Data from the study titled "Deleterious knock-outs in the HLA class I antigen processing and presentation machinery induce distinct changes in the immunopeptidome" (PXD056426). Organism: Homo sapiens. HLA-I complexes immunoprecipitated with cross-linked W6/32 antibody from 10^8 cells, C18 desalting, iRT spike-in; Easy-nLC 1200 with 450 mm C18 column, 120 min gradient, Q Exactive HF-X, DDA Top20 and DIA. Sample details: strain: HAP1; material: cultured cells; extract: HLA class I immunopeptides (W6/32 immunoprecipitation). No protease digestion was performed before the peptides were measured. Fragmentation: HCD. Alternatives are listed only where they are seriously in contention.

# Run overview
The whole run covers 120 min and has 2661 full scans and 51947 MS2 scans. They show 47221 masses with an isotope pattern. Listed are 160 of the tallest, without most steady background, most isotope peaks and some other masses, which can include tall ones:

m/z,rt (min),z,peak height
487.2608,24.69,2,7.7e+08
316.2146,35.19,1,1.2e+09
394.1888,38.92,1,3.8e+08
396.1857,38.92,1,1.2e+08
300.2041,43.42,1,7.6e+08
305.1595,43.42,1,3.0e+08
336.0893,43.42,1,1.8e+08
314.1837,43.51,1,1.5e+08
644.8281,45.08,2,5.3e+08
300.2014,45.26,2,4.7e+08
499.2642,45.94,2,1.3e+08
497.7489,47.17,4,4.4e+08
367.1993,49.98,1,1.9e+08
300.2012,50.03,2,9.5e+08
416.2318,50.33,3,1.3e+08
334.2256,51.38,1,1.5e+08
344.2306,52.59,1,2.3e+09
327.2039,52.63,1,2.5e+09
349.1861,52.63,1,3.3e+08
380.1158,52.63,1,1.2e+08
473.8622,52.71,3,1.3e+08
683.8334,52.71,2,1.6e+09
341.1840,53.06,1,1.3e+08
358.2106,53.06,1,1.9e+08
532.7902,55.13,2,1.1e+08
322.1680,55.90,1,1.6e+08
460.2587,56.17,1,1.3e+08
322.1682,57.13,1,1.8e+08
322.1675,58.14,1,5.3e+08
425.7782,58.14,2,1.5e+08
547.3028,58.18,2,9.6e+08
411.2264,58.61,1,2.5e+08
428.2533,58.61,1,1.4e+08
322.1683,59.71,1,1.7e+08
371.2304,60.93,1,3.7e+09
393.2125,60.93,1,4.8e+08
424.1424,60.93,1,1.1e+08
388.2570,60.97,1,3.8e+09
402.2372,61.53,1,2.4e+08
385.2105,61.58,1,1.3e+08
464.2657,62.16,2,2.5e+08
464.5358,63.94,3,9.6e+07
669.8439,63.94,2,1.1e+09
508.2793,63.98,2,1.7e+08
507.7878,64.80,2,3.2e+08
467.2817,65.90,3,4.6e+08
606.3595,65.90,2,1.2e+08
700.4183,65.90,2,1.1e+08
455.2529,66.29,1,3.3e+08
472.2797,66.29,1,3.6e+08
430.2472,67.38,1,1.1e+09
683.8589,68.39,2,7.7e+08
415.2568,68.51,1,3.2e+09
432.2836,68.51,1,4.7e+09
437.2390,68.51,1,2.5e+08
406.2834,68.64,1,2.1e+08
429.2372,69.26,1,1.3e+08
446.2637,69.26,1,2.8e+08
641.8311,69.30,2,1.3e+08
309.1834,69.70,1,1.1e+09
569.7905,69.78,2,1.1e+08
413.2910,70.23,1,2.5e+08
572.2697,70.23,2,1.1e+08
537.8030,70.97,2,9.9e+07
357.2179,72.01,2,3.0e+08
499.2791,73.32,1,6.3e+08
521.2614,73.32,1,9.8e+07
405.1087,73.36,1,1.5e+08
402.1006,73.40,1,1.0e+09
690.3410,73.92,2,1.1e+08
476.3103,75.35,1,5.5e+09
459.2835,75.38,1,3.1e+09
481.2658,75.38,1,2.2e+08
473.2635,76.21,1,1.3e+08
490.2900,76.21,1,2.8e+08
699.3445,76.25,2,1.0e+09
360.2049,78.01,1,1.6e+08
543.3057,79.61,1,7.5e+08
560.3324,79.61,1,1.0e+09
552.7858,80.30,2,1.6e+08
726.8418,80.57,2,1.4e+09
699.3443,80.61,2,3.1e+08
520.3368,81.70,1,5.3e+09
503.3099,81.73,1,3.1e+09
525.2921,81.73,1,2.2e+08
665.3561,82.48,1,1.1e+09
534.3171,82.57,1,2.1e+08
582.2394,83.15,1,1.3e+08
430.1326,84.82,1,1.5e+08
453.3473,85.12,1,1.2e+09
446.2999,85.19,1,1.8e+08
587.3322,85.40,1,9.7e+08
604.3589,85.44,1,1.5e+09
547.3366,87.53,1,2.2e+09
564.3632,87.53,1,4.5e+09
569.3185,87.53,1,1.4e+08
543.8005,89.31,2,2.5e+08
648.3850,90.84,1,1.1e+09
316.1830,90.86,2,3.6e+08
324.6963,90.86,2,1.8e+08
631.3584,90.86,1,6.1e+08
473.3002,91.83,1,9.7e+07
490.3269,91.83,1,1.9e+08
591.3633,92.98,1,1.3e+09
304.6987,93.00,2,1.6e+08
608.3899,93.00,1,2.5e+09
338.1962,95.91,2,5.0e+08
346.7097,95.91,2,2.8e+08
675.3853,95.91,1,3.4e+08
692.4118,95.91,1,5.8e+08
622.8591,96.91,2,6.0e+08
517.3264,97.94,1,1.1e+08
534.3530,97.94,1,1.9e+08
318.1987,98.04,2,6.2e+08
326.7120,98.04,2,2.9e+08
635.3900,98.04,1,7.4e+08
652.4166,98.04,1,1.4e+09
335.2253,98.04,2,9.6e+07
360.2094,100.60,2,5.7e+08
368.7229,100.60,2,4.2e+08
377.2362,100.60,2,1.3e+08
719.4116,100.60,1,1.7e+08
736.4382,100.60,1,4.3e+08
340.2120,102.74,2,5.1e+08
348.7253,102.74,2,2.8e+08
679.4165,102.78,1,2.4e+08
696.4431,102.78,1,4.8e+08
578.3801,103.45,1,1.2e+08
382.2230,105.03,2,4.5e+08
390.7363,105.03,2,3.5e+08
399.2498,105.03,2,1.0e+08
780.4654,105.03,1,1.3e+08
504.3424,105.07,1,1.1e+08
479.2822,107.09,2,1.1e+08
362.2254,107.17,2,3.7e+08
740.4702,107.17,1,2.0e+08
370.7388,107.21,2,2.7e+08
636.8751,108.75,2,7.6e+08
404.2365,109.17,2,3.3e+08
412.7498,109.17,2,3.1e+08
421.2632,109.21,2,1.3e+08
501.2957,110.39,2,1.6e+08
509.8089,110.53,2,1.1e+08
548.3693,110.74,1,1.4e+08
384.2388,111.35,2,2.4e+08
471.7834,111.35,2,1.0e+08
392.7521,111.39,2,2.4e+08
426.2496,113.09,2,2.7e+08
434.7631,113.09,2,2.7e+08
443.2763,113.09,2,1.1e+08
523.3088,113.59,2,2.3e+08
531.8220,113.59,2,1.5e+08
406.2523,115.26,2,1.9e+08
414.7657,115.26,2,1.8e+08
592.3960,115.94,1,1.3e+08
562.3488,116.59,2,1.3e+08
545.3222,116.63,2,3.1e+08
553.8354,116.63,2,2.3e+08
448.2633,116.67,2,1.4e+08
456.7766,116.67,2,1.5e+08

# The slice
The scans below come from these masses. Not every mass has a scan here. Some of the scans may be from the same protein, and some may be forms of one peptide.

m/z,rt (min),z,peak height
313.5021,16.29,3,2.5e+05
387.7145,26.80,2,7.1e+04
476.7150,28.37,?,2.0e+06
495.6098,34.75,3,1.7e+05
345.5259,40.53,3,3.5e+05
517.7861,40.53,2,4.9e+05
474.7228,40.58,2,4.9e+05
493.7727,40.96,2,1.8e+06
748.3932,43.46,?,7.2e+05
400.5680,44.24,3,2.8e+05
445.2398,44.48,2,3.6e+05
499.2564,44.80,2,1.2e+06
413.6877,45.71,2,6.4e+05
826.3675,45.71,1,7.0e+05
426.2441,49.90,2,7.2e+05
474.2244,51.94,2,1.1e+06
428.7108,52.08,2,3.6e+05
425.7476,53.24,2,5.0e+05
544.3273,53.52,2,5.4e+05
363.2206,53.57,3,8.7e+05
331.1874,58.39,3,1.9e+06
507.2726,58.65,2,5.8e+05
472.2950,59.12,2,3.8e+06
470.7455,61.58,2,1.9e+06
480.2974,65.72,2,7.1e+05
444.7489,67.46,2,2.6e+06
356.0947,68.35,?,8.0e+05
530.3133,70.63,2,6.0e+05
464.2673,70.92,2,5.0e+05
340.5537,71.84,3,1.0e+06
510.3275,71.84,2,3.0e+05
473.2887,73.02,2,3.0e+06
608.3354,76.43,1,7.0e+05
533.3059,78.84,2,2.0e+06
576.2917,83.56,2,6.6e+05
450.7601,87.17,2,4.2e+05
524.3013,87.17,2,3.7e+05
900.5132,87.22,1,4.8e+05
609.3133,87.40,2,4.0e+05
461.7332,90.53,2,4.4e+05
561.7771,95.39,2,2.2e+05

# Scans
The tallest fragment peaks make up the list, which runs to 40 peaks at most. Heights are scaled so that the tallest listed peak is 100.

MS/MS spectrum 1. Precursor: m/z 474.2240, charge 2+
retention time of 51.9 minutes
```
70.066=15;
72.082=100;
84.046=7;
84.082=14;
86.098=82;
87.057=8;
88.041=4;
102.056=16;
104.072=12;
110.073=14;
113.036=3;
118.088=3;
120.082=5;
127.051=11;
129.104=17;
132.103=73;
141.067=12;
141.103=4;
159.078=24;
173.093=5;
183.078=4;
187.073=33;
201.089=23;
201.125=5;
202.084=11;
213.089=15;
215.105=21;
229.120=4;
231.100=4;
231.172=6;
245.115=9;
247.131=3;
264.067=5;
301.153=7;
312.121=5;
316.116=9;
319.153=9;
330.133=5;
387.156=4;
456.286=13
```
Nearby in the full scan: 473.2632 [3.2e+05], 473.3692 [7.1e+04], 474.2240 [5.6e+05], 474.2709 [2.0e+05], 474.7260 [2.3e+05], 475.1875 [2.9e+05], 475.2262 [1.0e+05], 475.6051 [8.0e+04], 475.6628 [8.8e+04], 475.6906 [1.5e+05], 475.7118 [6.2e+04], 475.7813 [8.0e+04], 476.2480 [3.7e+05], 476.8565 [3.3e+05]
Sequences that fit:
1. GEEAESNVL	0.99
Matched peaks:
72.082 imm. V
86.098 imm. L/I
132.103 y1
187.073 b2
159.078 a2
201.089 internal-EA
102.056 imm. E
202.084 internal-SN
316.116 b3
87.057 imm. N
84.046 imm. E-H2O
301.153 internal-SNV
231.172 y2
312.121 internal-EEA-H2O
330.133 internal-EEA
173.093 internal-EA-CO
387.156 b4
183.078 internal-EA-H2O

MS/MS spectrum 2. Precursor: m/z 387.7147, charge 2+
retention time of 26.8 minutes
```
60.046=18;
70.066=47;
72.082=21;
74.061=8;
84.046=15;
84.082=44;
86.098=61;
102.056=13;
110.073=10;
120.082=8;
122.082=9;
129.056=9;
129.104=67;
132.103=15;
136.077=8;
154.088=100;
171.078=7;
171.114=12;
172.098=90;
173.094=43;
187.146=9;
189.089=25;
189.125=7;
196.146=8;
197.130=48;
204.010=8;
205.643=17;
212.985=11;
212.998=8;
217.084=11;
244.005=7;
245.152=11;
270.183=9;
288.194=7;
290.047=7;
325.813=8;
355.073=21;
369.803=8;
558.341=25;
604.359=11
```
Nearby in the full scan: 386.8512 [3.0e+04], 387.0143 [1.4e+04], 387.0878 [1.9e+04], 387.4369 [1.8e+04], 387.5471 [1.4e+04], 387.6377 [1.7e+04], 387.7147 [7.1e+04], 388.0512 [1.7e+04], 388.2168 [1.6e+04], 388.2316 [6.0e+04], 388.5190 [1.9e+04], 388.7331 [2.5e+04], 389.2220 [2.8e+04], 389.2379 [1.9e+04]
Sequences that fit:
1. SEVRGGGL	0.85
2. other	0.15
Matched peaks:
86.098 imm. L/I
189.089 a2
558.341 y6
72.082 imm. V
60.046 a1
132.103 y1
84.046 imm. E-H2O
102.056 imm. E
171.114 y2-H2O
217.084 b2
189.125 y2

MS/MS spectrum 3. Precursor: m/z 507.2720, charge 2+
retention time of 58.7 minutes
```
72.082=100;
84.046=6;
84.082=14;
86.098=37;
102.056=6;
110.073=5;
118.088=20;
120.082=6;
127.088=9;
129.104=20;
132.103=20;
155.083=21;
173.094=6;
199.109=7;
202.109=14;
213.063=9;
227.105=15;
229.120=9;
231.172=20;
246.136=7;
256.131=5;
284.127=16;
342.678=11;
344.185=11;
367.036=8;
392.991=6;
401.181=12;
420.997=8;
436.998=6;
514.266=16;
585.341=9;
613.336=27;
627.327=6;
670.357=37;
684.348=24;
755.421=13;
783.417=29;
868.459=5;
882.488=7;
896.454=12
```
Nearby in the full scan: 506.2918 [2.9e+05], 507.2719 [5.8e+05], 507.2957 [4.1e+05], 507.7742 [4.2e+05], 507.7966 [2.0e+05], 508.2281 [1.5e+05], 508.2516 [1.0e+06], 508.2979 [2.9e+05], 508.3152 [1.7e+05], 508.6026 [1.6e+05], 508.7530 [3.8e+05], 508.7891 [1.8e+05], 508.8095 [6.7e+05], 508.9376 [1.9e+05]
Sequences that fit:
1. REDLVGPEV	0.99
Matched peaks:
72.082 imm. V
86.098 imm. L/I
670.357 b6
613.336 b5
155.083 internal-GP
118.088 y1
284.127 internal-GPE
514.266 b4
227.105 internal-PE
896.454 b8
401.181 b3
344.185 y3
127.088 internal-GP-CO
585.341 a5
229.120 y2-H2O
199.109 internal-PE-CO
84.046 imm. E-H2O
102.056 imm. E
868.459 a8

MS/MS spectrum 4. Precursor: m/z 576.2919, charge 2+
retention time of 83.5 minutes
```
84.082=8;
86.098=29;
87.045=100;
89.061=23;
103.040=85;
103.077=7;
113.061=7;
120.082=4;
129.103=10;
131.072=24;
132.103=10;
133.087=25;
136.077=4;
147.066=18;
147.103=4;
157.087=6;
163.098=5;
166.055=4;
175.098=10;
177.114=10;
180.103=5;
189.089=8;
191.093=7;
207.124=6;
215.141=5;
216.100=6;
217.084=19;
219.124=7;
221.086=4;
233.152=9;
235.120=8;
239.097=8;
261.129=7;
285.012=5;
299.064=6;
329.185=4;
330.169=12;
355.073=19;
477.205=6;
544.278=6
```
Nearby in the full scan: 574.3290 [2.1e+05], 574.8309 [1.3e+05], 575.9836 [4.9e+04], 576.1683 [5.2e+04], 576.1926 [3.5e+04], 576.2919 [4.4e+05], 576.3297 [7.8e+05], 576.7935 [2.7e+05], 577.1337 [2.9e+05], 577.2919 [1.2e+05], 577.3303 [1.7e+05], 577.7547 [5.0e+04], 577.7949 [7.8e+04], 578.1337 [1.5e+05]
Sequences that fit:
1. SELM(+15.99)LGGTNTL	0.99
Matched peaks:
86.098 imm. L/I
217.084 b2
330.169 b3
132.103 y1
233.152 y2
189.089 a2
477.205 b4
544.278 y6-H2O
215.141 y2-H2O
329.185 y3-H2O

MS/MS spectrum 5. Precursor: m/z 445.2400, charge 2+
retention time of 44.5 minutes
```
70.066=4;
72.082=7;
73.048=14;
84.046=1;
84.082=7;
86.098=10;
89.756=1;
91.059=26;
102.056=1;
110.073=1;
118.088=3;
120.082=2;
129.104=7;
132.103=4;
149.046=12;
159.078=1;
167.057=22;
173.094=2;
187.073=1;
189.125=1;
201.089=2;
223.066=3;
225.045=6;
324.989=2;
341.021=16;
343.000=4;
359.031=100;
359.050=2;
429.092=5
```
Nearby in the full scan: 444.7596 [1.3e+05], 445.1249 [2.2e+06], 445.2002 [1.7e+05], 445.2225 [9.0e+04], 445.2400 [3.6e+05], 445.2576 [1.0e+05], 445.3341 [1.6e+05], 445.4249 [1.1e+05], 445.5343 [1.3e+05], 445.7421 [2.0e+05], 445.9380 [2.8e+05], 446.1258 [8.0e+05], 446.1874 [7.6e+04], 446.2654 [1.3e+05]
Sequences that fit:
1. KEGLSGDAL	0.60
2. other	0.40
Matched peaks:
86.098 imm. L/I
84.082 imm. K-NH3
132.103 y1
84.046 imm. E-H2O
102.056 imm. E

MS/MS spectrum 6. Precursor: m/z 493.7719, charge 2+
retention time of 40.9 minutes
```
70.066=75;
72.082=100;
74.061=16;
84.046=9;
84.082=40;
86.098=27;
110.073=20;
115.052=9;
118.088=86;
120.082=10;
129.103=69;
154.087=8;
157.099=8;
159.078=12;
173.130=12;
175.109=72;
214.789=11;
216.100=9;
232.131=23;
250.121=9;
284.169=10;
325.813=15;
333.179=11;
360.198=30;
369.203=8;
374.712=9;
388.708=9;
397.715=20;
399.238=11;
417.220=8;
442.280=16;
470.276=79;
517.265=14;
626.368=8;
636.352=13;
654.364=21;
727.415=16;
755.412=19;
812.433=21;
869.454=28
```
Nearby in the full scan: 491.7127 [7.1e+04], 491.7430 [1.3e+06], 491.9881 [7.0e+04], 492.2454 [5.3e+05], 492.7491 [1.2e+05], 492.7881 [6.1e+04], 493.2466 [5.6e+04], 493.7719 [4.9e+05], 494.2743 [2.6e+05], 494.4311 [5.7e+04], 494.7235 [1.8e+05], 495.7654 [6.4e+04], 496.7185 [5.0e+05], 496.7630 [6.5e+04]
Sequences that fit:
1. KNNLPSTNV	0.99
Matched peaks:
72.082 imm. V
118.088 y1
470.276 b4
70.066 imm. P
84.082 imm. K-NH3
869.454 b8
86.098 imm. L/I
232.131 y2
654.364 b6
755.412 b7
442.280 a4
727.415 a7
74.061 imm. T
517.265 y5
636.352 b6-H2O
333.179 y3
284.169 b5(2+)
216.100 internal-TN
626.368 a6
369.203 b7-H2O(2+)

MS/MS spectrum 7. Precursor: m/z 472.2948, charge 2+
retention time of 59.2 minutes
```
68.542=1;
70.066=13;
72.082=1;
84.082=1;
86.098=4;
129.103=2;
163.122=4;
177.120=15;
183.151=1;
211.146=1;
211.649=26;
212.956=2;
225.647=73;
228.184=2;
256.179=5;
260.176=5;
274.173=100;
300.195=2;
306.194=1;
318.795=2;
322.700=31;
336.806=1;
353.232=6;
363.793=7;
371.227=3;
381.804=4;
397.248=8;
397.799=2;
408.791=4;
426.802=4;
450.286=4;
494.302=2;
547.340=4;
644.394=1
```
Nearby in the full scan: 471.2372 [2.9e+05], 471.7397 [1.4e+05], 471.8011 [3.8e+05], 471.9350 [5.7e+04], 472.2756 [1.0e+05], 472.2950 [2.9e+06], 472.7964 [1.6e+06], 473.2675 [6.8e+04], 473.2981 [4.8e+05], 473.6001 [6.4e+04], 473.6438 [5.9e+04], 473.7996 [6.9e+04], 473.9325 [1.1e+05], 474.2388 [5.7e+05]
Sequences that fit:
1. RVPPPPPIA	0.99
Matched peaks:
274.173 b5(2+)
225.647 b4(2+)
322.700 b6(2+)
70.066 imm. P
397.248 y4
353.232 b3
256.179 b2
450.286 b4
86.098 imm. L/I
547.340 b5
371.227 b7(2+)
300.195 y3
228.184 a2
494.302 y5
72.082 imm. V
183.151 internal-PI-CO
211.146 internal-PI
644.394 b6

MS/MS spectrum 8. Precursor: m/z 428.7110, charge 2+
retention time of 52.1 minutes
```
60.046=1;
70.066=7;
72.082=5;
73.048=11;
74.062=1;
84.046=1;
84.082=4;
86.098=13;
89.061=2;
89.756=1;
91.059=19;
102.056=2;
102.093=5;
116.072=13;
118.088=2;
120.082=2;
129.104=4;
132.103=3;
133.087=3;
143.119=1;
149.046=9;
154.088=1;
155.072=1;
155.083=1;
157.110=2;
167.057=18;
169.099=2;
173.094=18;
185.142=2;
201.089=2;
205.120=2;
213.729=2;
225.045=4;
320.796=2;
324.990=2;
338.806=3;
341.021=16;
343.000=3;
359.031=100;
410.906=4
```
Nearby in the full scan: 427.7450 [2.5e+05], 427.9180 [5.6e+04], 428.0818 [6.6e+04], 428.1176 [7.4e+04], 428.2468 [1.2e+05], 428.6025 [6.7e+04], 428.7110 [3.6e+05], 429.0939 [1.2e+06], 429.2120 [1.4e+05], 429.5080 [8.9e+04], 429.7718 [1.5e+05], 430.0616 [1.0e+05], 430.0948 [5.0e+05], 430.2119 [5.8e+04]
Sequences that fit:
1. AEDSPAIGP	0.90
Matched peaks:
173.094 y2
86.098 imm. L/I
116.072 y1
70.066 imm. P
102.056 imm. E
201.089 b2
60.046 imm. S
84.046 imm. E-H2O
155.083 y2-H2O

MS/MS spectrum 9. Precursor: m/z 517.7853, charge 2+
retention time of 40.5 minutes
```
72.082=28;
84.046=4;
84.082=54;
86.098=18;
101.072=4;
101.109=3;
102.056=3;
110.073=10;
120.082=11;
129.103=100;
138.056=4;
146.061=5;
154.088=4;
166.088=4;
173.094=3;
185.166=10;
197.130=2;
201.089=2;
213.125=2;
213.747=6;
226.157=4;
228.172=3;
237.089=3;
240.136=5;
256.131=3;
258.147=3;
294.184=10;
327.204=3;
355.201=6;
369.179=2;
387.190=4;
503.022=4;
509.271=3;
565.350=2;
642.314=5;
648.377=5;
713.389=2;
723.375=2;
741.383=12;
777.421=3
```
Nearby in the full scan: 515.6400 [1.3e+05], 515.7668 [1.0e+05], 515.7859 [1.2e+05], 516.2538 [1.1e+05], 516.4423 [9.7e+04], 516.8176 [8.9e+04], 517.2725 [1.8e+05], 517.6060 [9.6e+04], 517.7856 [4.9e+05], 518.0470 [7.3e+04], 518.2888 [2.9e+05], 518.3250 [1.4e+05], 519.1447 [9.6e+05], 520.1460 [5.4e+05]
Sequences that fit:
1. KEEPSAVKF	0.99
Matched peaks:
84.082 imm. K-NH3
72.082 imm. V
741.383 b7
120.082 imm. F
294.184 y2
355.201 internal-PSAV
648.377 y6
240.136 b2-H2O
642.314 b6
166.088 y1
387.190 b3
84.046 imm. E-H2O
256.131 internal-PSA
777.421 y7
101.109 a1
509.271 precursor-NH3(2+)
102.056 imm. E
258.147 b2
723.375 b7-H2O
369.179 b3-H2O
713.389 a7

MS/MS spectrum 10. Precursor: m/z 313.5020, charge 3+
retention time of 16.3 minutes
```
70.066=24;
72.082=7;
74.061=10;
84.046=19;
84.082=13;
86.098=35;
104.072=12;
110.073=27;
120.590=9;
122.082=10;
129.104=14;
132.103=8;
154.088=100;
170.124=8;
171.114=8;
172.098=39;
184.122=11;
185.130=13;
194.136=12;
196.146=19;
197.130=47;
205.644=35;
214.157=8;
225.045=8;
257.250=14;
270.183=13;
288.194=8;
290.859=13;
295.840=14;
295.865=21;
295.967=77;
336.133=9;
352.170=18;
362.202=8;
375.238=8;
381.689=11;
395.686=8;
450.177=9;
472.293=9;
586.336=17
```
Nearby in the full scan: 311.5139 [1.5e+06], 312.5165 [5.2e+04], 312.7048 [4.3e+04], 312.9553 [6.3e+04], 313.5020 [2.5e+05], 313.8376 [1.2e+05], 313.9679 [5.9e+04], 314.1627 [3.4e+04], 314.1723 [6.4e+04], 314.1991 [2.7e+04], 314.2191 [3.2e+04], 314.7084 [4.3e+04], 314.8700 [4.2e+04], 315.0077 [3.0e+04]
Sequences that fit:
1. QSHGGPRSL	0.99
Matched peaks:
86.098 imm. L/I
110.073 imm. H
70.066 imm. P
84.046 imm. Q-NH3
352.170 b7-NH3(2+)
586.336 y6
450.177 b5-NH3
472.293 y4
336.133 b3-NH3
132.103 y1
362.202 y7(2+)
375.238 y3
395.686 b8-NH3(2+)

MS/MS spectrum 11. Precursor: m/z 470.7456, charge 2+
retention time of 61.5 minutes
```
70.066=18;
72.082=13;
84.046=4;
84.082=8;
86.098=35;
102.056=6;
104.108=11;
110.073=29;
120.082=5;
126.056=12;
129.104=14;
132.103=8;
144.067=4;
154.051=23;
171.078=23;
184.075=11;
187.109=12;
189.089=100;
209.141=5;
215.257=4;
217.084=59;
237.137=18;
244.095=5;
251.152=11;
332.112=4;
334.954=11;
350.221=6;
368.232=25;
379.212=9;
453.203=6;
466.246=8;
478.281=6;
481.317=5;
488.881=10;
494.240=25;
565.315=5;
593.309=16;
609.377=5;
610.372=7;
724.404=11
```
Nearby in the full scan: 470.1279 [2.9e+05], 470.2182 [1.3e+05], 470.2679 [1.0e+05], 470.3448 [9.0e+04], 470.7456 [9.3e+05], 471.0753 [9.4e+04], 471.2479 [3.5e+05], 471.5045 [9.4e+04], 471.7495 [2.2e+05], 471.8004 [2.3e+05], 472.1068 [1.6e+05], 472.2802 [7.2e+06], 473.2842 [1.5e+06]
Sequences that fit:
1. SEDGAIHVI	0.99
Matched peaks:
189.089 a2
217.084 b2
86.098 imm. L/I
110.073 imm. H
368.232 y3
237.137 internal-HV
72.082 imm. V
724.404 y7
251.152 internal-IH
379.212 internal-GAIH
132.103 y1
350.221 y3-H2O
102.056 imm. E
481.317 y4
209.141 internal-HV-CO
244.095 internal-DGA
609.377 y6
332.112 b3
84.046 imm. E-H2O

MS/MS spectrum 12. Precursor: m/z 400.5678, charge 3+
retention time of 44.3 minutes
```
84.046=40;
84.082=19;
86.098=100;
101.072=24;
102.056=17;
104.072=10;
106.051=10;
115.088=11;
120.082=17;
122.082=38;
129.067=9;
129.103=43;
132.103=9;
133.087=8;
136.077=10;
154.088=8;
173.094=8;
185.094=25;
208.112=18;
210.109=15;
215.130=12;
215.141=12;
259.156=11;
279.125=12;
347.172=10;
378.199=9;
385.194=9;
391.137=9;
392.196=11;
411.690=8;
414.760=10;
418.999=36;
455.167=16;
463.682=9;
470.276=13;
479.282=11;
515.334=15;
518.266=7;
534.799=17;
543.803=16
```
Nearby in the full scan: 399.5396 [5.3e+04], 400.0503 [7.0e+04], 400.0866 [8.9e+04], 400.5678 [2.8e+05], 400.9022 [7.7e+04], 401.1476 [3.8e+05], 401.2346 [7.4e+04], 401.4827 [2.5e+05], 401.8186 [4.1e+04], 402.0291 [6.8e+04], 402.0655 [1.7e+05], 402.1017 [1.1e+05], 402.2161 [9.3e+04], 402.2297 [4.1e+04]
Sequences that fit:
1. LEEGQKNIRL	0.99
Matched peaks:
86.098 imm. L/I
84.046 imm. E-H2O
101.072 imm. Q
84.082 imm. K-NH3
102.056 imm. E
534.799 b9(2+)
543.803 y9(2+)
515.334 y4
470.276 y8-H2O(2+)
215.141 a2
479.282 y8(2+)
414.760 y7(2+)
132.103 y1

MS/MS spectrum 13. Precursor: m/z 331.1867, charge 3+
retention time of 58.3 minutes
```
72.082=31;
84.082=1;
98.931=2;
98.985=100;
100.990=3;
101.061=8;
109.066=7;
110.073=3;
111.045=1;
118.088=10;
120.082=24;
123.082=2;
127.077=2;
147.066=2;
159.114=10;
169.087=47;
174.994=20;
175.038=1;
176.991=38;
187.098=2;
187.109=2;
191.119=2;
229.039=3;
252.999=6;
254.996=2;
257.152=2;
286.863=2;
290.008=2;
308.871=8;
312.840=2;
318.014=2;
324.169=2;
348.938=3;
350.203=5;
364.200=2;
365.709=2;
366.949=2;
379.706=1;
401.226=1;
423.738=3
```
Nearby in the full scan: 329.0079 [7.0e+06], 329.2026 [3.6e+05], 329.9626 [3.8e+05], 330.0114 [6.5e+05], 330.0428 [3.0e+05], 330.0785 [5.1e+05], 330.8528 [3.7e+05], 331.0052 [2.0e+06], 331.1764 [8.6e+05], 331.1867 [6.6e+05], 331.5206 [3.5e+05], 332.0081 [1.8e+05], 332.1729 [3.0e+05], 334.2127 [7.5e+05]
Sequences that fit:
1. SVHKGFAFV	0.98
Matched peaks:
72.082 imm. V
120.082 imm. F
159.114 a2
118.088 y1
110.073 imm. H
187.109 b2
324.169 b3
364.200 b7(2+)
84.082 imm. K-NH3

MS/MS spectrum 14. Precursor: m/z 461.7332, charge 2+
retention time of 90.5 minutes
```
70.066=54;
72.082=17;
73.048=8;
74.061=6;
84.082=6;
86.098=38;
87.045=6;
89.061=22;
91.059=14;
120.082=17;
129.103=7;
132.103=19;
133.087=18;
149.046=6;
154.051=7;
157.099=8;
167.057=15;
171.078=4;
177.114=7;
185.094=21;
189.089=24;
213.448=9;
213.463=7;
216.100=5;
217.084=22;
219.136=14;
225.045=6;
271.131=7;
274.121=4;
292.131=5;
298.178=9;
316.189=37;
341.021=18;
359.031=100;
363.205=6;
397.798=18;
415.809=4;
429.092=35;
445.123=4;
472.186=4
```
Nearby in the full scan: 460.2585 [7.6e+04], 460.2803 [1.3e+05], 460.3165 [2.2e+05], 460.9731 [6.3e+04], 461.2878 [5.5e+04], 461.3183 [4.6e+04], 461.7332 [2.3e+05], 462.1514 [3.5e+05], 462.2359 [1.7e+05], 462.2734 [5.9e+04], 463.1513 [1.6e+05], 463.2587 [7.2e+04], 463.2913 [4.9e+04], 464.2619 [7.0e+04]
Sequences that fit:
1. SEFSGVPSL	0.50
2. TDYQVPSL	0.30
3. TDNYIPSL	0.20
More than one peptide fits the precursor and some of the fragments.
Matched peaks (top candidate):
70.066 imm. P
86.098 imm. L/I
316.189 y3
189.089 a2
217.084 b2
132.103 y1
72.082 imm. V
120.082 imm. F
219.136 y2
298.178 y3-H2O
292.131 internal-FSG
274.121 internal-FSG-H2O

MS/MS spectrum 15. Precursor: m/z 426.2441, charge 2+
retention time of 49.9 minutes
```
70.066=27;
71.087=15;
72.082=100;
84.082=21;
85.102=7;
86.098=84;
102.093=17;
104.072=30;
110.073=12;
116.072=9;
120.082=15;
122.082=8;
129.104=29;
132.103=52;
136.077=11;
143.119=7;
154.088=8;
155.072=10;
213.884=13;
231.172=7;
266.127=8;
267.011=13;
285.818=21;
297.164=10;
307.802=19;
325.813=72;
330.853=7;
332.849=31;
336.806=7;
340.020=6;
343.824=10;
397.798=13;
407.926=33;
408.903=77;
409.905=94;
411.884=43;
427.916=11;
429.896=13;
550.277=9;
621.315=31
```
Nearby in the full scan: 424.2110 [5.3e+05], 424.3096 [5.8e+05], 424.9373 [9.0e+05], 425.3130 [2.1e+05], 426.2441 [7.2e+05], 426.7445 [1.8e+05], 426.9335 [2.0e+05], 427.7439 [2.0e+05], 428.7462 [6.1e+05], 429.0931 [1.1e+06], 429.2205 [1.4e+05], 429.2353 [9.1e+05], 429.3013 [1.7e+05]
Sequences that fit:
1. GAHQGVAVL	0.98
Matched peaks:
72.082 imm. V
86.098 imm. L/I
132.103 y1
621.315 b7
110.073 imm. H
550.277 b6
266.127 b3
231.172 y2

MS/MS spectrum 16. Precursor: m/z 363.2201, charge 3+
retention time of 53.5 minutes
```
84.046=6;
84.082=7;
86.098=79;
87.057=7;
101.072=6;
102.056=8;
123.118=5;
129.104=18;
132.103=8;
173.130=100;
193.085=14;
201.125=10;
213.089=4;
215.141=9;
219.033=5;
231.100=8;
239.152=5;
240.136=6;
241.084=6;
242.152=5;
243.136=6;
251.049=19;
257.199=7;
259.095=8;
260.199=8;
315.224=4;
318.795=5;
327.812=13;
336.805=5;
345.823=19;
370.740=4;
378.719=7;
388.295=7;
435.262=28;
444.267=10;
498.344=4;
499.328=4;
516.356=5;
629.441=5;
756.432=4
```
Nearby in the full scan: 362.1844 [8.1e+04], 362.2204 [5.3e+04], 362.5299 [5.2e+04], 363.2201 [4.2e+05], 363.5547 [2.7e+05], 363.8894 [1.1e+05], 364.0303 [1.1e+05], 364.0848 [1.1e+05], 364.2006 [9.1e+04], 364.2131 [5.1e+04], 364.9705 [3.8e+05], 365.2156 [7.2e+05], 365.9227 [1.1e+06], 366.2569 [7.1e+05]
Sequences that fit:
1. SLEEIQKKL	0.99
Matched peaks:
173.130 a2
86.098 imm. L/I
435.262 y7-H2O(2+)
444.267 y7(2+)
201.125 b2
215.141 internal-LE-CO
132.103 y1
260.199 y2
259.095 internal-EE
231.100 internal-EE-CO
102.056 imm. E
388.295 y3
84.082 imm. K-NH3
257.199 internal-KK
84.046 imm. E-H2O
243.136 internal-LE
241.084 internal-EE-H2O
101.072 imm. Q
242.152 internal-IQ
629.441 y5
516.356 y4
498.344 y4-H2O
315.224 y5(2+)
370.740 y6-H2O(2+)
499.328 y4-NH3

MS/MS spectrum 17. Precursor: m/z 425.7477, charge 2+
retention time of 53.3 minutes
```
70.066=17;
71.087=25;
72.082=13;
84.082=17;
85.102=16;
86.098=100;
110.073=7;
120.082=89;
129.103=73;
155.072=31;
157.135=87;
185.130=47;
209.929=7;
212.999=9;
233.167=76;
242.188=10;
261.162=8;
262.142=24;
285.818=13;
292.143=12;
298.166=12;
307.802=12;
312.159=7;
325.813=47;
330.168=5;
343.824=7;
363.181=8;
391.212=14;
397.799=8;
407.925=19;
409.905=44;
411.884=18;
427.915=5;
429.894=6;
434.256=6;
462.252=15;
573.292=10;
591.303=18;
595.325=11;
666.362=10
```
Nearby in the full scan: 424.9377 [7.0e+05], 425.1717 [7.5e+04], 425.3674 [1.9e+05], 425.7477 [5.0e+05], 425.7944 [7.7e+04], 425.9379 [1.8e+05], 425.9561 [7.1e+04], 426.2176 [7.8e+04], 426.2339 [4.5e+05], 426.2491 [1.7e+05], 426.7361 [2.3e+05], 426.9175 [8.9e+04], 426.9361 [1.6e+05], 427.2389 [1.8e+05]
Sequences that fit:
1. AIAPGHVSV	0.90
Matched peaks:
86.098 imm. L/I
157.135 a2
185.130 b2
70.066 imm. P
391.212 internal-PGHV
72.082 imm. V
298.166 y6(2+)
292.143 internal-PGH
595.325 y6
666.362 y7
363.181 internal-APGH
110.073 imm. H

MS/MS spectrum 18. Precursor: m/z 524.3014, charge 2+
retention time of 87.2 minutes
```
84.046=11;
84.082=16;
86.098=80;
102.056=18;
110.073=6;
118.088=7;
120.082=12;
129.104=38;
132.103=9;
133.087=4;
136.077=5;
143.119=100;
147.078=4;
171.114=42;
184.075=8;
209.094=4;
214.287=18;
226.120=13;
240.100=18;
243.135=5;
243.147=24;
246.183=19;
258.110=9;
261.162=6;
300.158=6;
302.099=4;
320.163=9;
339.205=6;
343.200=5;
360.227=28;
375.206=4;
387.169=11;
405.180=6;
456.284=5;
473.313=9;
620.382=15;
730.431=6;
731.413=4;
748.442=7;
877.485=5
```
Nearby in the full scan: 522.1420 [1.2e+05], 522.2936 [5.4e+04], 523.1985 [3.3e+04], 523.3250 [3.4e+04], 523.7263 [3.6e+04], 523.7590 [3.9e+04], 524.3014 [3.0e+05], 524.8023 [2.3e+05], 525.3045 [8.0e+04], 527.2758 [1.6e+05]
Sequences that fit:
1. GLEQFINKV	0.99
Matched peaks:
143.119 a2
86.098 imm. L/I
171.114 b2
360.227 y3
243.147 internal-NK
246.183 y2
240.100 internal-EQ-H2O
102.056 imm. E
84.082 imm. K-NH3
620.382 y5
120.082 imm. F
387.169 internal-EQF-H2O
84.046 imm. E-H2O
258.110 internal-EQ
473.313 y4
748.442 y6
118.088 y1
261.162 internal-FI
300.158 b3
405.180 internal-EQF
877.485 y7
343.200 y3-NH3
456.284 y4-NH3
243.135 internal-LE
375.206 internal-FIN
731.413 y6-NH3

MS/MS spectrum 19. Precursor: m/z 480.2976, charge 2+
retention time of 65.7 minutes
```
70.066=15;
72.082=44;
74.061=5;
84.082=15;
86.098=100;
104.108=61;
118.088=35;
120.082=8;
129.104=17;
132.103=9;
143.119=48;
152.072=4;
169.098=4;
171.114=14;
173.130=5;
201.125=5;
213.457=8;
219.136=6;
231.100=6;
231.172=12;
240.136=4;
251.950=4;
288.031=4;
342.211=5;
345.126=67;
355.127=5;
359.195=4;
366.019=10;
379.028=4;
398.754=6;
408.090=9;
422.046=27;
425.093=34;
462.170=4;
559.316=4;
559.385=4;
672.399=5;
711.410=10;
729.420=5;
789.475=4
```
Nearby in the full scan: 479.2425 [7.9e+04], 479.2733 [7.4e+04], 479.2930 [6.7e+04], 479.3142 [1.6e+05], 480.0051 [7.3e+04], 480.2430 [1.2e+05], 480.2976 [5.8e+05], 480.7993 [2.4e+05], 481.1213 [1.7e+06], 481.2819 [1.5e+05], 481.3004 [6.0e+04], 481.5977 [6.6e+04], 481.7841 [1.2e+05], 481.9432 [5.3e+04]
Sequences that fit:
1. GLTEKTVLV	0.90
Matched peaks:
86.098 imm. L/I
143.119 a2
72.082 imm. V
118.088 y1
84.082 imm. K-NH3
171.114 b2
231.172 y2
711.410 b7-H2O
231.100 internal-TE
729.420 b7
201.125 internal-TV
173.130 internal-TV-CO
74.061 imm. T
789.475 y7
559.385 y5
359.195 internal-TEK

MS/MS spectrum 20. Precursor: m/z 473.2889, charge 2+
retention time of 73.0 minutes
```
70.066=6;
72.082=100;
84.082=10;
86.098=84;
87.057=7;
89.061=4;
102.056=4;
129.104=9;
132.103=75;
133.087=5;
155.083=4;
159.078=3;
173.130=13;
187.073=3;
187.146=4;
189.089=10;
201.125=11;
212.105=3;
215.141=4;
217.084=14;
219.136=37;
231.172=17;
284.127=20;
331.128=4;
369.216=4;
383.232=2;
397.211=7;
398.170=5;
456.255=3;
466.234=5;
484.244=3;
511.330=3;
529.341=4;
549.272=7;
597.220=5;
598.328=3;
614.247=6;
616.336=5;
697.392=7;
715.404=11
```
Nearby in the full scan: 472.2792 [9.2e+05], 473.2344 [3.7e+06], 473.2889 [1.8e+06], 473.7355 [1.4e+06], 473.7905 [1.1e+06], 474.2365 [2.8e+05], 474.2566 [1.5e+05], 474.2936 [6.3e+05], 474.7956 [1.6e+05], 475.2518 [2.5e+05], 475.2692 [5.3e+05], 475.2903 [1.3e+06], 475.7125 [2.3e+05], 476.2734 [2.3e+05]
Sequences that fit:
1. LSLSQSVVL	0.80
2. GEKTISVVL	0.10
3. other	0.10
More than one peptide fits the precursor and some of the fragments.
Matched peaks (top candidate):
72.082 imm. V
86.098 imm. L/I
132.103 y1
231.172 y2
173.130 a2
715.404 b7
201.125 b2
697.392 b7-H2O
616.336 b6
598.328 b6-H2O
383.232 b4-H2O

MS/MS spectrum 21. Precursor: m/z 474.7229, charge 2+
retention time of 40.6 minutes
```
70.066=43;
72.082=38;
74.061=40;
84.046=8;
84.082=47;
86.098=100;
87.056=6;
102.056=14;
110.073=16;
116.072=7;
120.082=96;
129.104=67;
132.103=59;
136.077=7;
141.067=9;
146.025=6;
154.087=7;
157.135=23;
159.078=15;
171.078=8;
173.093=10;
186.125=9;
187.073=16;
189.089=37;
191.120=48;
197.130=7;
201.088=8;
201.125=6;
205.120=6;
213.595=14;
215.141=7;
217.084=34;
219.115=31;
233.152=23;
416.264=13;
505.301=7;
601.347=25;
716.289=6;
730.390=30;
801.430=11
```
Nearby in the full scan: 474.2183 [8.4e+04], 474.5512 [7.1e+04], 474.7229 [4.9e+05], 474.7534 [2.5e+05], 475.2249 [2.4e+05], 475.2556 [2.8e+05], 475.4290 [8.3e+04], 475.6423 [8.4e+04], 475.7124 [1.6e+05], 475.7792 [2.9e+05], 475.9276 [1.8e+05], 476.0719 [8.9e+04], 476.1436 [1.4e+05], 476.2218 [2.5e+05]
Sequences that fit:
1. SEEGAGNATL	0.90
Matched peaks:
86.098 imm. L/I
132.103 y1
74.061 imm. T
189.089 a2
217.084 b2
233.152 y2
102.056 imm. E
84.046 imm. E-H2O
215.141 y2-H2O
716.289 b8
87.056 imm. N

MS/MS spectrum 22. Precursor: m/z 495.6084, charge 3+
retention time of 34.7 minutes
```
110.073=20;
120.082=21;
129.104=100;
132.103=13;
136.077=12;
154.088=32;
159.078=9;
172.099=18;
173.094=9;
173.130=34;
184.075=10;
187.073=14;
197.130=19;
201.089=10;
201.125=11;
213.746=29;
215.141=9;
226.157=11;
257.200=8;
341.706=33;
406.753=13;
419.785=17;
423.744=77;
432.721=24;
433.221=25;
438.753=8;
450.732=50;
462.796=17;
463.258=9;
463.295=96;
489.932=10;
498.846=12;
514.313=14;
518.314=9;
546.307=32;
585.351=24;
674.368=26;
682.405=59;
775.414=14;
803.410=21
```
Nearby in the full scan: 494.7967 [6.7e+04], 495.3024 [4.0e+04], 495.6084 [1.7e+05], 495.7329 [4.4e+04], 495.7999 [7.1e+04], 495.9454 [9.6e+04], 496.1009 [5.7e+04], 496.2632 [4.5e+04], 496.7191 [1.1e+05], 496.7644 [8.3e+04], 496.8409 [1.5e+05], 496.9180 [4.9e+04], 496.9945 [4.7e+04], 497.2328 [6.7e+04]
Sequences that fit:
1. REFIQEPAKNRP	0.95
Matched peaks:
682.405 y6
450.732 b7(2+)
341.706 y6(2+)
546.307 b4
674.368 b5
433.221 b3
585.351 y5
803.410 b6
120.082 imm. F
514.313 y4
775.414 a6
489.932 precursor-NH3(3+)
518.314 a4

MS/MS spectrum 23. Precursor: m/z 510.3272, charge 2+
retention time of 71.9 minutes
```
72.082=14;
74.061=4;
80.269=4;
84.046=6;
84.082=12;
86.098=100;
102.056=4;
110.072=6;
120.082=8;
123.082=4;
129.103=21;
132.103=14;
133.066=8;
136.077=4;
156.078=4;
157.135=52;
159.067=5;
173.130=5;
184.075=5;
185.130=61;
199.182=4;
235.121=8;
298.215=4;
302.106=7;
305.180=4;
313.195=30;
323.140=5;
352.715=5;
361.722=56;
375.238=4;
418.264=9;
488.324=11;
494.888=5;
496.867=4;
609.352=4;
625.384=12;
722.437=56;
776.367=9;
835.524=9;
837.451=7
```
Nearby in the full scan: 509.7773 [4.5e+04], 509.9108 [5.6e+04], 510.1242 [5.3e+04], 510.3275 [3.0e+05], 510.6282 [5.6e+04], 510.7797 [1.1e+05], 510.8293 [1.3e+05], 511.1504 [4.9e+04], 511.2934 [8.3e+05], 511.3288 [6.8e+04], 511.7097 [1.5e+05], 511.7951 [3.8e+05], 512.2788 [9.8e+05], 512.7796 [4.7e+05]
Sequences that fit:
1. AILPHLRSL	0.99
Matched peaks:
86.098 imm. L/I
185.130 b2
722.437 y6
361.722 y6(2+)
157.135 a2
313.195 y5(2+)
132.103 y1
625.384 y5
488.324 y4
835.524 y7
418.264 y7(2+)
235.121 internal-PH
110.072 imm. H
352.715 y6-H2O(2+)
298.215 b3
375.238 y3

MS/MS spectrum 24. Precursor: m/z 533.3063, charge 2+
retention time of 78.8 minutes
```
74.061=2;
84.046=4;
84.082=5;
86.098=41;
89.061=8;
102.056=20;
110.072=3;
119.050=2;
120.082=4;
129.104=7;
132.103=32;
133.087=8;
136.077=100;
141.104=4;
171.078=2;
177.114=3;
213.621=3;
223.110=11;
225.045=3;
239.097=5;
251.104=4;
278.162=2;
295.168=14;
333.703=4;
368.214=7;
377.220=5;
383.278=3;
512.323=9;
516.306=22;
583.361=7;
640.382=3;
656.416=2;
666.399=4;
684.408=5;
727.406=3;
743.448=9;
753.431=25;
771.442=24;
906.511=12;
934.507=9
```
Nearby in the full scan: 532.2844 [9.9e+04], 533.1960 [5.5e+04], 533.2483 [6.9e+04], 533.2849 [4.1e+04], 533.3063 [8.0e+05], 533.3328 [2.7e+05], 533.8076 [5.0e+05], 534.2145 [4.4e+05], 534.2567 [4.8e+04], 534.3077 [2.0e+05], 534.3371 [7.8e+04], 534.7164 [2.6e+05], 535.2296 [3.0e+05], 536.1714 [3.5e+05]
Sequences that fit:
1. RLLEATSYL	0.99
Matched peaks:
136.077 imm. Y
86.098 imm. L/I
132.103 y1
753.431 b7-H2O
771.442 b7
102.056 imm. E
295.168 y2
906.511 a8
223.110 internal-SY-CO
512.323 b4
743.448 a7
934.507 b8
583.361 b5
377.220 b7-H2O(2+)
684.408 b6
333.703 b6-H2O(2+)
251.104 internal-SY
666.399 b6-H2O
84.046 imm. E-H2O
383.278 b3
656.416 a6
74.061 imm. T

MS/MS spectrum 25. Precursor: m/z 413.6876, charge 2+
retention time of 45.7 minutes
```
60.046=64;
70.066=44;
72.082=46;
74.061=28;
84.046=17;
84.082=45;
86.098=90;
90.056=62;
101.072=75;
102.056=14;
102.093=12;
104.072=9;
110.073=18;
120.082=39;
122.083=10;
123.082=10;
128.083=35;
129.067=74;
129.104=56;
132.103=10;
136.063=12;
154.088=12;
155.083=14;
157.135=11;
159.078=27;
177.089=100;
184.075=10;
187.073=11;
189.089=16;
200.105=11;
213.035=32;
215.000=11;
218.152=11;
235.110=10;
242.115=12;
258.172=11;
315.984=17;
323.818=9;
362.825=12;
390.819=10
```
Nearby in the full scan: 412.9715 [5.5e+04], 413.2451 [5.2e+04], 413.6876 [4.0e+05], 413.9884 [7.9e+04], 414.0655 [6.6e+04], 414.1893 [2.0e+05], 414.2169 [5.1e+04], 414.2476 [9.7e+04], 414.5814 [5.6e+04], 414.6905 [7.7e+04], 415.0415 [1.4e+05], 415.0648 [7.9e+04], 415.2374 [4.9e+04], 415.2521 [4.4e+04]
Sequences that fit:
1. GAADSFTSA	0.98
Matched peaks:
177.089 y2
101.072 a2
129.067 b2
60.046 imm. S
90.056 y1
120.082 imm. F
74.061 imm. T
159.078 y2-H2O
200.105 b3

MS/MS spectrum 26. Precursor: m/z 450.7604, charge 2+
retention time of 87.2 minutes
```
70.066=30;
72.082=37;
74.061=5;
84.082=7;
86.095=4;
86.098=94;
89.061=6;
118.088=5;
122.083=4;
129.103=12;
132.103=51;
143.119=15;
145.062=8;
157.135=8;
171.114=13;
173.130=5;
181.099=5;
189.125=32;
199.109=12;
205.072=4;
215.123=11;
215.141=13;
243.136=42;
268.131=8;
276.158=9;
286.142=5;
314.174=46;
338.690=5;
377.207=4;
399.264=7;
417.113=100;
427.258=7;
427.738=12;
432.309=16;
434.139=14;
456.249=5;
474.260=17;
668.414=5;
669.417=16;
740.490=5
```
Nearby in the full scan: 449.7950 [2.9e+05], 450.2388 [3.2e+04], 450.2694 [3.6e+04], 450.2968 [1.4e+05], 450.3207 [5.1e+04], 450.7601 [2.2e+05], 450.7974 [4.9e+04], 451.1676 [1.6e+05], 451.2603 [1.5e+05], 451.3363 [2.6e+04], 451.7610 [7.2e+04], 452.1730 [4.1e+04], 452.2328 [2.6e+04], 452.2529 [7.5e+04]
Sequences that fit:
1. LEAIPTSGL	0.98
Matched peaks:
86.098 imm. L/I
132.103 y1
314.174 b3
243.136 b2
189.125 y2
70.066 imm. P
474.260 y5
171.114 y2-H2O
215.141 a2
199.109 internal-PT
276.158 y3
145.062 internal-SG
268.131 internal-PTS-H2O
427.258 b4
399.264 a4
286.142 internal-PTS
181.099 internal-PT-H2O
456.249 y5-H2O
74.061 imm. T
377.207 y4

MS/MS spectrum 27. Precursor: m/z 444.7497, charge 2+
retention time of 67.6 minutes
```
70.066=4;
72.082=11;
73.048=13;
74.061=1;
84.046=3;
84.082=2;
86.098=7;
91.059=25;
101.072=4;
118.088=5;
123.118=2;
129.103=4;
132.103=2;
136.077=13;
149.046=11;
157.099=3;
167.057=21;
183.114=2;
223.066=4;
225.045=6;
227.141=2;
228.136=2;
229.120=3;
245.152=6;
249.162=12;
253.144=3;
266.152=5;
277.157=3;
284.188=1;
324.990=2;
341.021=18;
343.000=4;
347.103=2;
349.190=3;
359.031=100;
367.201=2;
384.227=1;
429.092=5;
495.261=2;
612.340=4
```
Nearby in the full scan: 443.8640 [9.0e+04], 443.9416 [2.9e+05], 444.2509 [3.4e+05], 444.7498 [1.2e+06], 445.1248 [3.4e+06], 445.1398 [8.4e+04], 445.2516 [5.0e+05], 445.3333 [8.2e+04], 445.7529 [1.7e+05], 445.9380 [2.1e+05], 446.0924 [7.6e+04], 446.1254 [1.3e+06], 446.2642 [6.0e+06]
Sequences that fit:
1. YLPPATQV	0.90
Matched peaks:
136.077 imm. Y
249.162 a2
72.082 imm. V
86.098 imm. L/I
118.088 y1
612.340 y6
70.066 imm. P
101.072 imm. Q
84.046 imm. Q-NH3
229.120 y2-NH3
277.157 b2
228.136 y2-H2O
74.061 imm. T

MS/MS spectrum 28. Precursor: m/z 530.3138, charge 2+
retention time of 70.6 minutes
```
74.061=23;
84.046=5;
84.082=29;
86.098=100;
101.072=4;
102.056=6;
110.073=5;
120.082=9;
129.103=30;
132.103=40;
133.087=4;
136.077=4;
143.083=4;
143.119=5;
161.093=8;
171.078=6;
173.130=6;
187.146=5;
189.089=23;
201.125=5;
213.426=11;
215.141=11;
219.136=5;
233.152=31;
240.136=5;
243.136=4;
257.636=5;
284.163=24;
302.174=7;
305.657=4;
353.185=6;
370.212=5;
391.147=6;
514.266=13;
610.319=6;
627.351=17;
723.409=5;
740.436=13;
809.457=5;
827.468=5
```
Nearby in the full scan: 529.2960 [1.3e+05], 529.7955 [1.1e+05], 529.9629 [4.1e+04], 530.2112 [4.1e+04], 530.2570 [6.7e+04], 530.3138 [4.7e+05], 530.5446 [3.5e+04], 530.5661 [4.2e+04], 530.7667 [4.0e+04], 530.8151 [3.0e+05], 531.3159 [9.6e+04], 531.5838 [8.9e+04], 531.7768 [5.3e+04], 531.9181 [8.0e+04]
Sequences that fit:
1. KEQQLLSTL	0.99
Matched peaks:
86.098 imm. L/I
132.103 y1
233.152 y2
84.082 imm. K-NH3
189.089 internal-ST
74.061 imm. T
627.351 b5
740.436 b6
514.266 b4
215.141 y2-H2O
161.093 internal-ST-CO
302.174 y3-H2O
610.319 b5-NH3
173.130 internal-LS-CO
171.078 internal-ST-H2O
102.056 imm. E
370.212 internal-QQL
257.636 b4(2+)
809.457 b7-H2O
84.046 imm. E-H2O
827.468 b7
201.125 internal-LS
723.409 b6-NH3
240.136 b2-H2O
101.072 imm. Q

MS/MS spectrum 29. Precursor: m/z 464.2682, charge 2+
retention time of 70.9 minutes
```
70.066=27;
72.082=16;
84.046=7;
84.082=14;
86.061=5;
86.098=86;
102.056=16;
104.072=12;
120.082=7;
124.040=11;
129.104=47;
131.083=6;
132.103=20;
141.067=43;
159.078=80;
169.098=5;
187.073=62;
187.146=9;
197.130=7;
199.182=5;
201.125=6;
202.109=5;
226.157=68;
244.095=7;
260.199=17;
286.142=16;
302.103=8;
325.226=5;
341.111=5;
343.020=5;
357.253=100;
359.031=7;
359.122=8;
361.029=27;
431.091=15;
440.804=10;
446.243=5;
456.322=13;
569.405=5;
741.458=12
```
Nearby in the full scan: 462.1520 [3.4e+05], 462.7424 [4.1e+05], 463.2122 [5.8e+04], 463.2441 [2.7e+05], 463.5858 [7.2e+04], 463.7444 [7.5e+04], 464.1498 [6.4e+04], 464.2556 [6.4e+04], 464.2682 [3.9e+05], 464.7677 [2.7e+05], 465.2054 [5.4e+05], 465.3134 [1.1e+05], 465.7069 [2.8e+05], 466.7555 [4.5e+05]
Sequences that fit:
1. GEGDIVPKI	0.99
Matched peaks:
357.253 y3
86.098 imm. L/I
159.078 a2
226.157 internal-PK
187.073 b2
70.066 imm. P
132.103 y1
260.199 y2
286.142 internal-GDI
102.056 imm. E
72.082 imm. V
84.082 imm. K-NH3
456.322 y4
741.458 y7
359.122 b4
302.103 internal-EGD
197.130 internal-VP
84.046 imm. E-H2O
244.095 b3
325.226 internal-VPK
341.111 b4-H2O
569.405 y5

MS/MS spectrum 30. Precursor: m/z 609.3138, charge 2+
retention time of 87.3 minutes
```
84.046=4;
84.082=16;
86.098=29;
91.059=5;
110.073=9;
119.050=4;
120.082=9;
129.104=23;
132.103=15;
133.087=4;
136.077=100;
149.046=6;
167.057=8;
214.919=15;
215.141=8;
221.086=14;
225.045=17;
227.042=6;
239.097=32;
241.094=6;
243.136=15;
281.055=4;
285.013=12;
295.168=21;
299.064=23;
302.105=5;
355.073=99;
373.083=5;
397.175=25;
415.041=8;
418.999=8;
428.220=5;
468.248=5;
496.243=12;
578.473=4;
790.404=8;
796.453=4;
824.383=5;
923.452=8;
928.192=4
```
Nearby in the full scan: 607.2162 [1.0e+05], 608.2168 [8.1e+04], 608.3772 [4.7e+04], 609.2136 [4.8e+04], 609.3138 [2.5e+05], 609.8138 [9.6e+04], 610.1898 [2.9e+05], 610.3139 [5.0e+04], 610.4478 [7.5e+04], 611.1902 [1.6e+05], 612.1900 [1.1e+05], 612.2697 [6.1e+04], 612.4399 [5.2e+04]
Sequences that fit:
1. LEANPPSDVYL	0.99
Matched peaks:
136.077 imm. Y
86.098 imm. L/I
397.175 internal-PPSD
295.168 y2
243.136 b2
132.103 y1
496.243 internal-PPSDV
923.452 b9
215.141 a2
790.404 y7
428.220 b4
824.383 b8
84.046 imm. E-H2O

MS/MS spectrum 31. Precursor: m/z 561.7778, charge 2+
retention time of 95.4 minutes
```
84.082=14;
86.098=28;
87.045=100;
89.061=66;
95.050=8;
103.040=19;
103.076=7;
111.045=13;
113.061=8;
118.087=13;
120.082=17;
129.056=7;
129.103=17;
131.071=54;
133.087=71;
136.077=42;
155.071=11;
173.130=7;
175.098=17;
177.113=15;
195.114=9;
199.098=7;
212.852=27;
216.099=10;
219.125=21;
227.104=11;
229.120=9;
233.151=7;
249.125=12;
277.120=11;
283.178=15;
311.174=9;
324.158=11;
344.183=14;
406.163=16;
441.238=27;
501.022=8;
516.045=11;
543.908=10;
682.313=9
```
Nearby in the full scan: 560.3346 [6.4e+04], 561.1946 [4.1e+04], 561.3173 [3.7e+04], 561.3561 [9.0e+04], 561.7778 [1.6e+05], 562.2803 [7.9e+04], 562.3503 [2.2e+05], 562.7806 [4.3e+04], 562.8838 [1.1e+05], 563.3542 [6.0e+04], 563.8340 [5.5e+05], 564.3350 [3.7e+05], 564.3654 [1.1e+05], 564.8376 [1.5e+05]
Sequences that fit:
1. FEEIYPPEV	0.99
Matched peaks:
136.077 imm. Y
86.098 imm. L/I
441.238 y4
120.082 imm. F
406.163 b3
344.183 y3
118.087 y1
249.125 a2
324.158 internal-PPE
277.120 b2
682.313 b5
229.120 y2-H2O

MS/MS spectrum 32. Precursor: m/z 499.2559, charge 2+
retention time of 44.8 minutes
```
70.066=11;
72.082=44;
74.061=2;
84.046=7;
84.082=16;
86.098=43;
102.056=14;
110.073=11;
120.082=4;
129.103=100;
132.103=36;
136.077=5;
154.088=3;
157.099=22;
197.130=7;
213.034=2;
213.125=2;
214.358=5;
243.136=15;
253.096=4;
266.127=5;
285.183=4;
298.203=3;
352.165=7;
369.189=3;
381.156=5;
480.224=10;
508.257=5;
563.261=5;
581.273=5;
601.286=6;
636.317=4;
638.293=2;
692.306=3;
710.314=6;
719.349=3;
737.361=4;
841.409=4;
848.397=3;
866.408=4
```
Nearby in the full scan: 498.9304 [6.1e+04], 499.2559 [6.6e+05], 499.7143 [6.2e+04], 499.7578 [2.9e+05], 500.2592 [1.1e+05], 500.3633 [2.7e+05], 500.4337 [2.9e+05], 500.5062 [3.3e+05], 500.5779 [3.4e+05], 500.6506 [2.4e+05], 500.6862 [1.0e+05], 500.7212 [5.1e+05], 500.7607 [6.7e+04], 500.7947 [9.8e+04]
Sequences that fit:
1. GVVDHQTEL	0.99
Matched peaks:
129.103 a2
72.082 imm. V
86.098 imm. L/I
132.103 y1
157.099 b2
243.136 y2-H2O
102.056 imm. E
110.073 imm. H
480.224 internal-VDHQ
84.046 imm. E-H2O
352.165 internal-VDH
266.127 internal-HQ
508.257 b5
381.156 internal-DHQ
636.317 b6
253.096 internal-DH
841.409 y7
866.408 b8
737.361 b7
369.189 b7(2+)
719.349 b7-H2O
848.397 b8-H2O
74.061 imm. T

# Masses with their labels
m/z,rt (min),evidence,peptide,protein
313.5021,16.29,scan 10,QSHGGPRSL,TRAFD1
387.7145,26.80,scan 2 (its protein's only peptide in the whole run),SEVRGGGL,SKA1 (rests on one peptide)
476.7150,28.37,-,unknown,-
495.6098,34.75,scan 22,REFIQEPAKNRP,PRMT5
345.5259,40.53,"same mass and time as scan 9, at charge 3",KEEPSAVKF,MKI67
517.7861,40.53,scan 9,KEEPSAVKF,MKI67
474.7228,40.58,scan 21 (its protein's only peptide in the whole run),SEEGAGNATL,TMEM219 (rests on one peptide)
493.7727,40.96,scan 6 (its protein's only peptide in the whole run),KNNLPSTNV,MYO1A (rests on one peptide)
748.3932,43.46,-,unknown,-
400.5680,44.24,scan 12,LEEGQKNIRL,KIF20A
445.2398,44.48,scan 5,KEGLSGDAL (uncertain),"SEC14L1, if the peptide is right"
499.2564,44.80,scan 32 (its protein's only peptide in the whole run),GVVDHQTEL,EP400 (rests on one peptide)
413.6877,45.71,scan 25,GAADSFTSA,MKI67
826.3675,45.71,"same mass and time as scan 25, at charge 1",GAADSFTSA,MKI67
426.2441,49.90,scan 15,GAHQGVAVL,PSMD2
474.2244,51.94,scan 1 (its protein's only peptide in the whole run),GEEAESNVL,RANBP3 (rests on one peptide)
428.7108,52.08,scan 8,AEDSPAIGP,MBTPS2
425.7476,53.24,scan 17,AIAPGHVSV,TRAFD1
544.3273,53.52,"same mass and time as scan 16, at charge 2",SLEEIQKKL,STMN1 (or a close relative)
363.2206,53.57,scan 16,SLEEIQKKL,STMN1 (or a close relative)
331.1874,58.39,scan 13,SVHKGFAFV,HNRNPC (or a close relative)
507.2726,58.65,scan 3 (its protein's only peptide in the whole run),REDLVGPEV,RALGPS2 (rests on one peptide)
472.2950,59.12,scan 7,RVPPPPPIA,HNRNPC (or a close relative)
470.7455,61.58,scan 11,SEDGAIHVI,SEC14L1
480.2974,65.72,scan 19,GLTEKTVLV,KIF4A (or a close relative)
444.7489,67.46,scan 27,YLPPATQV,EIF4A3
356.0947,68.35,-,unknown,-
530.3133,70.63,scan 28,KEQQLLSTL,KIF4A
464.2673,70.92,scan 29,GEGDIVPKI,KIF20A
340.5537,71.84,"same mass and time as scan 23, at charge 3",AILPHLRSL,SF3B1
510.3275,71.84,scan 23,AILPHLRSL,SF3B1
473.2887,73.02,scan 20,LSLSQSVVL (uncertain),-
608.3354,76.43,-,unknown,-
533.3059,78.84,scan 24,RLLEATSYL,KDM1A
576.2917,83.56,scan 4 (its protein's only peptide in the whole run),SELM(+15.99)LGGTNTL,ISYNA1 (rests on one peptide)
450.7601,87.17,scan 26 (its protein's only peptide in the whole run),LEAIPTSGL,AGPAT2 (rests on one peptide)
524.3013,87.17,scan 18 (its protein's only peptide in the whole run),GLEQFINKV,SNX3 (rests on one peptide)
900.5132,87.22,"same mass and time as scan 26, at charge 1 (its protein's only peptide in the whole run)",LEAIPTSGL,AGPAT2 (rests on one peptide)
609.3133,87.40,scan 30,LEANPPSDVYL,KDM1A
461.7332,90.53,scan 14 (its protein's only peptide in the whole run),SEFSGVPSL (only a guess),"BCORL1, if the peptide is right (rests on one peptide)"
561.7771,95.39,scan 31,FEEIYPPEV,CCNA2

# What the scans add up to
- Scans 7 and 13: 2 peptides of Heterogeneous nuclear ribonucleoproteins C1/C2 (HNRNPC, P07910). These scans cover residues 47-55 and 142-150 of its 306 residues. Each could also come from a close relative.
- Scans 9 and 25: 2 peptides of Proliferation marker protein Ki-67 (MKI67, P46013). These scans cover residues 2734-2742 and 2937-2945 of its 3256 residues.
- Scans 10 and 17: 2 peptides of TRAF-type zinc finger domain-containing protein 1 (TRAFD1, O14545). These scans cover residues 271-279 and 505-513 of its 582 residues.
- Scans 12 and 29: 2 peptides of Kinesin-like protein KIF20A (KIF20A, O95235). These scans cover residues 393-401 and 734-743 of its 890 residues.
- Scans 19 and 28: 2 peptides of Chromosome-associated kinesin KIF4A (KIF4A, O95239). These scans cover residues 175-183 and 955-963 of its 1232 residues. 1 of the peptides could also come from a close relative.
- Scans 24 and 30: 2 peptides of Lysine-specific histone demethylase 1A (KDM1A, O60341). These scans cover residues 384-392 and 511-521 of its 852 residues.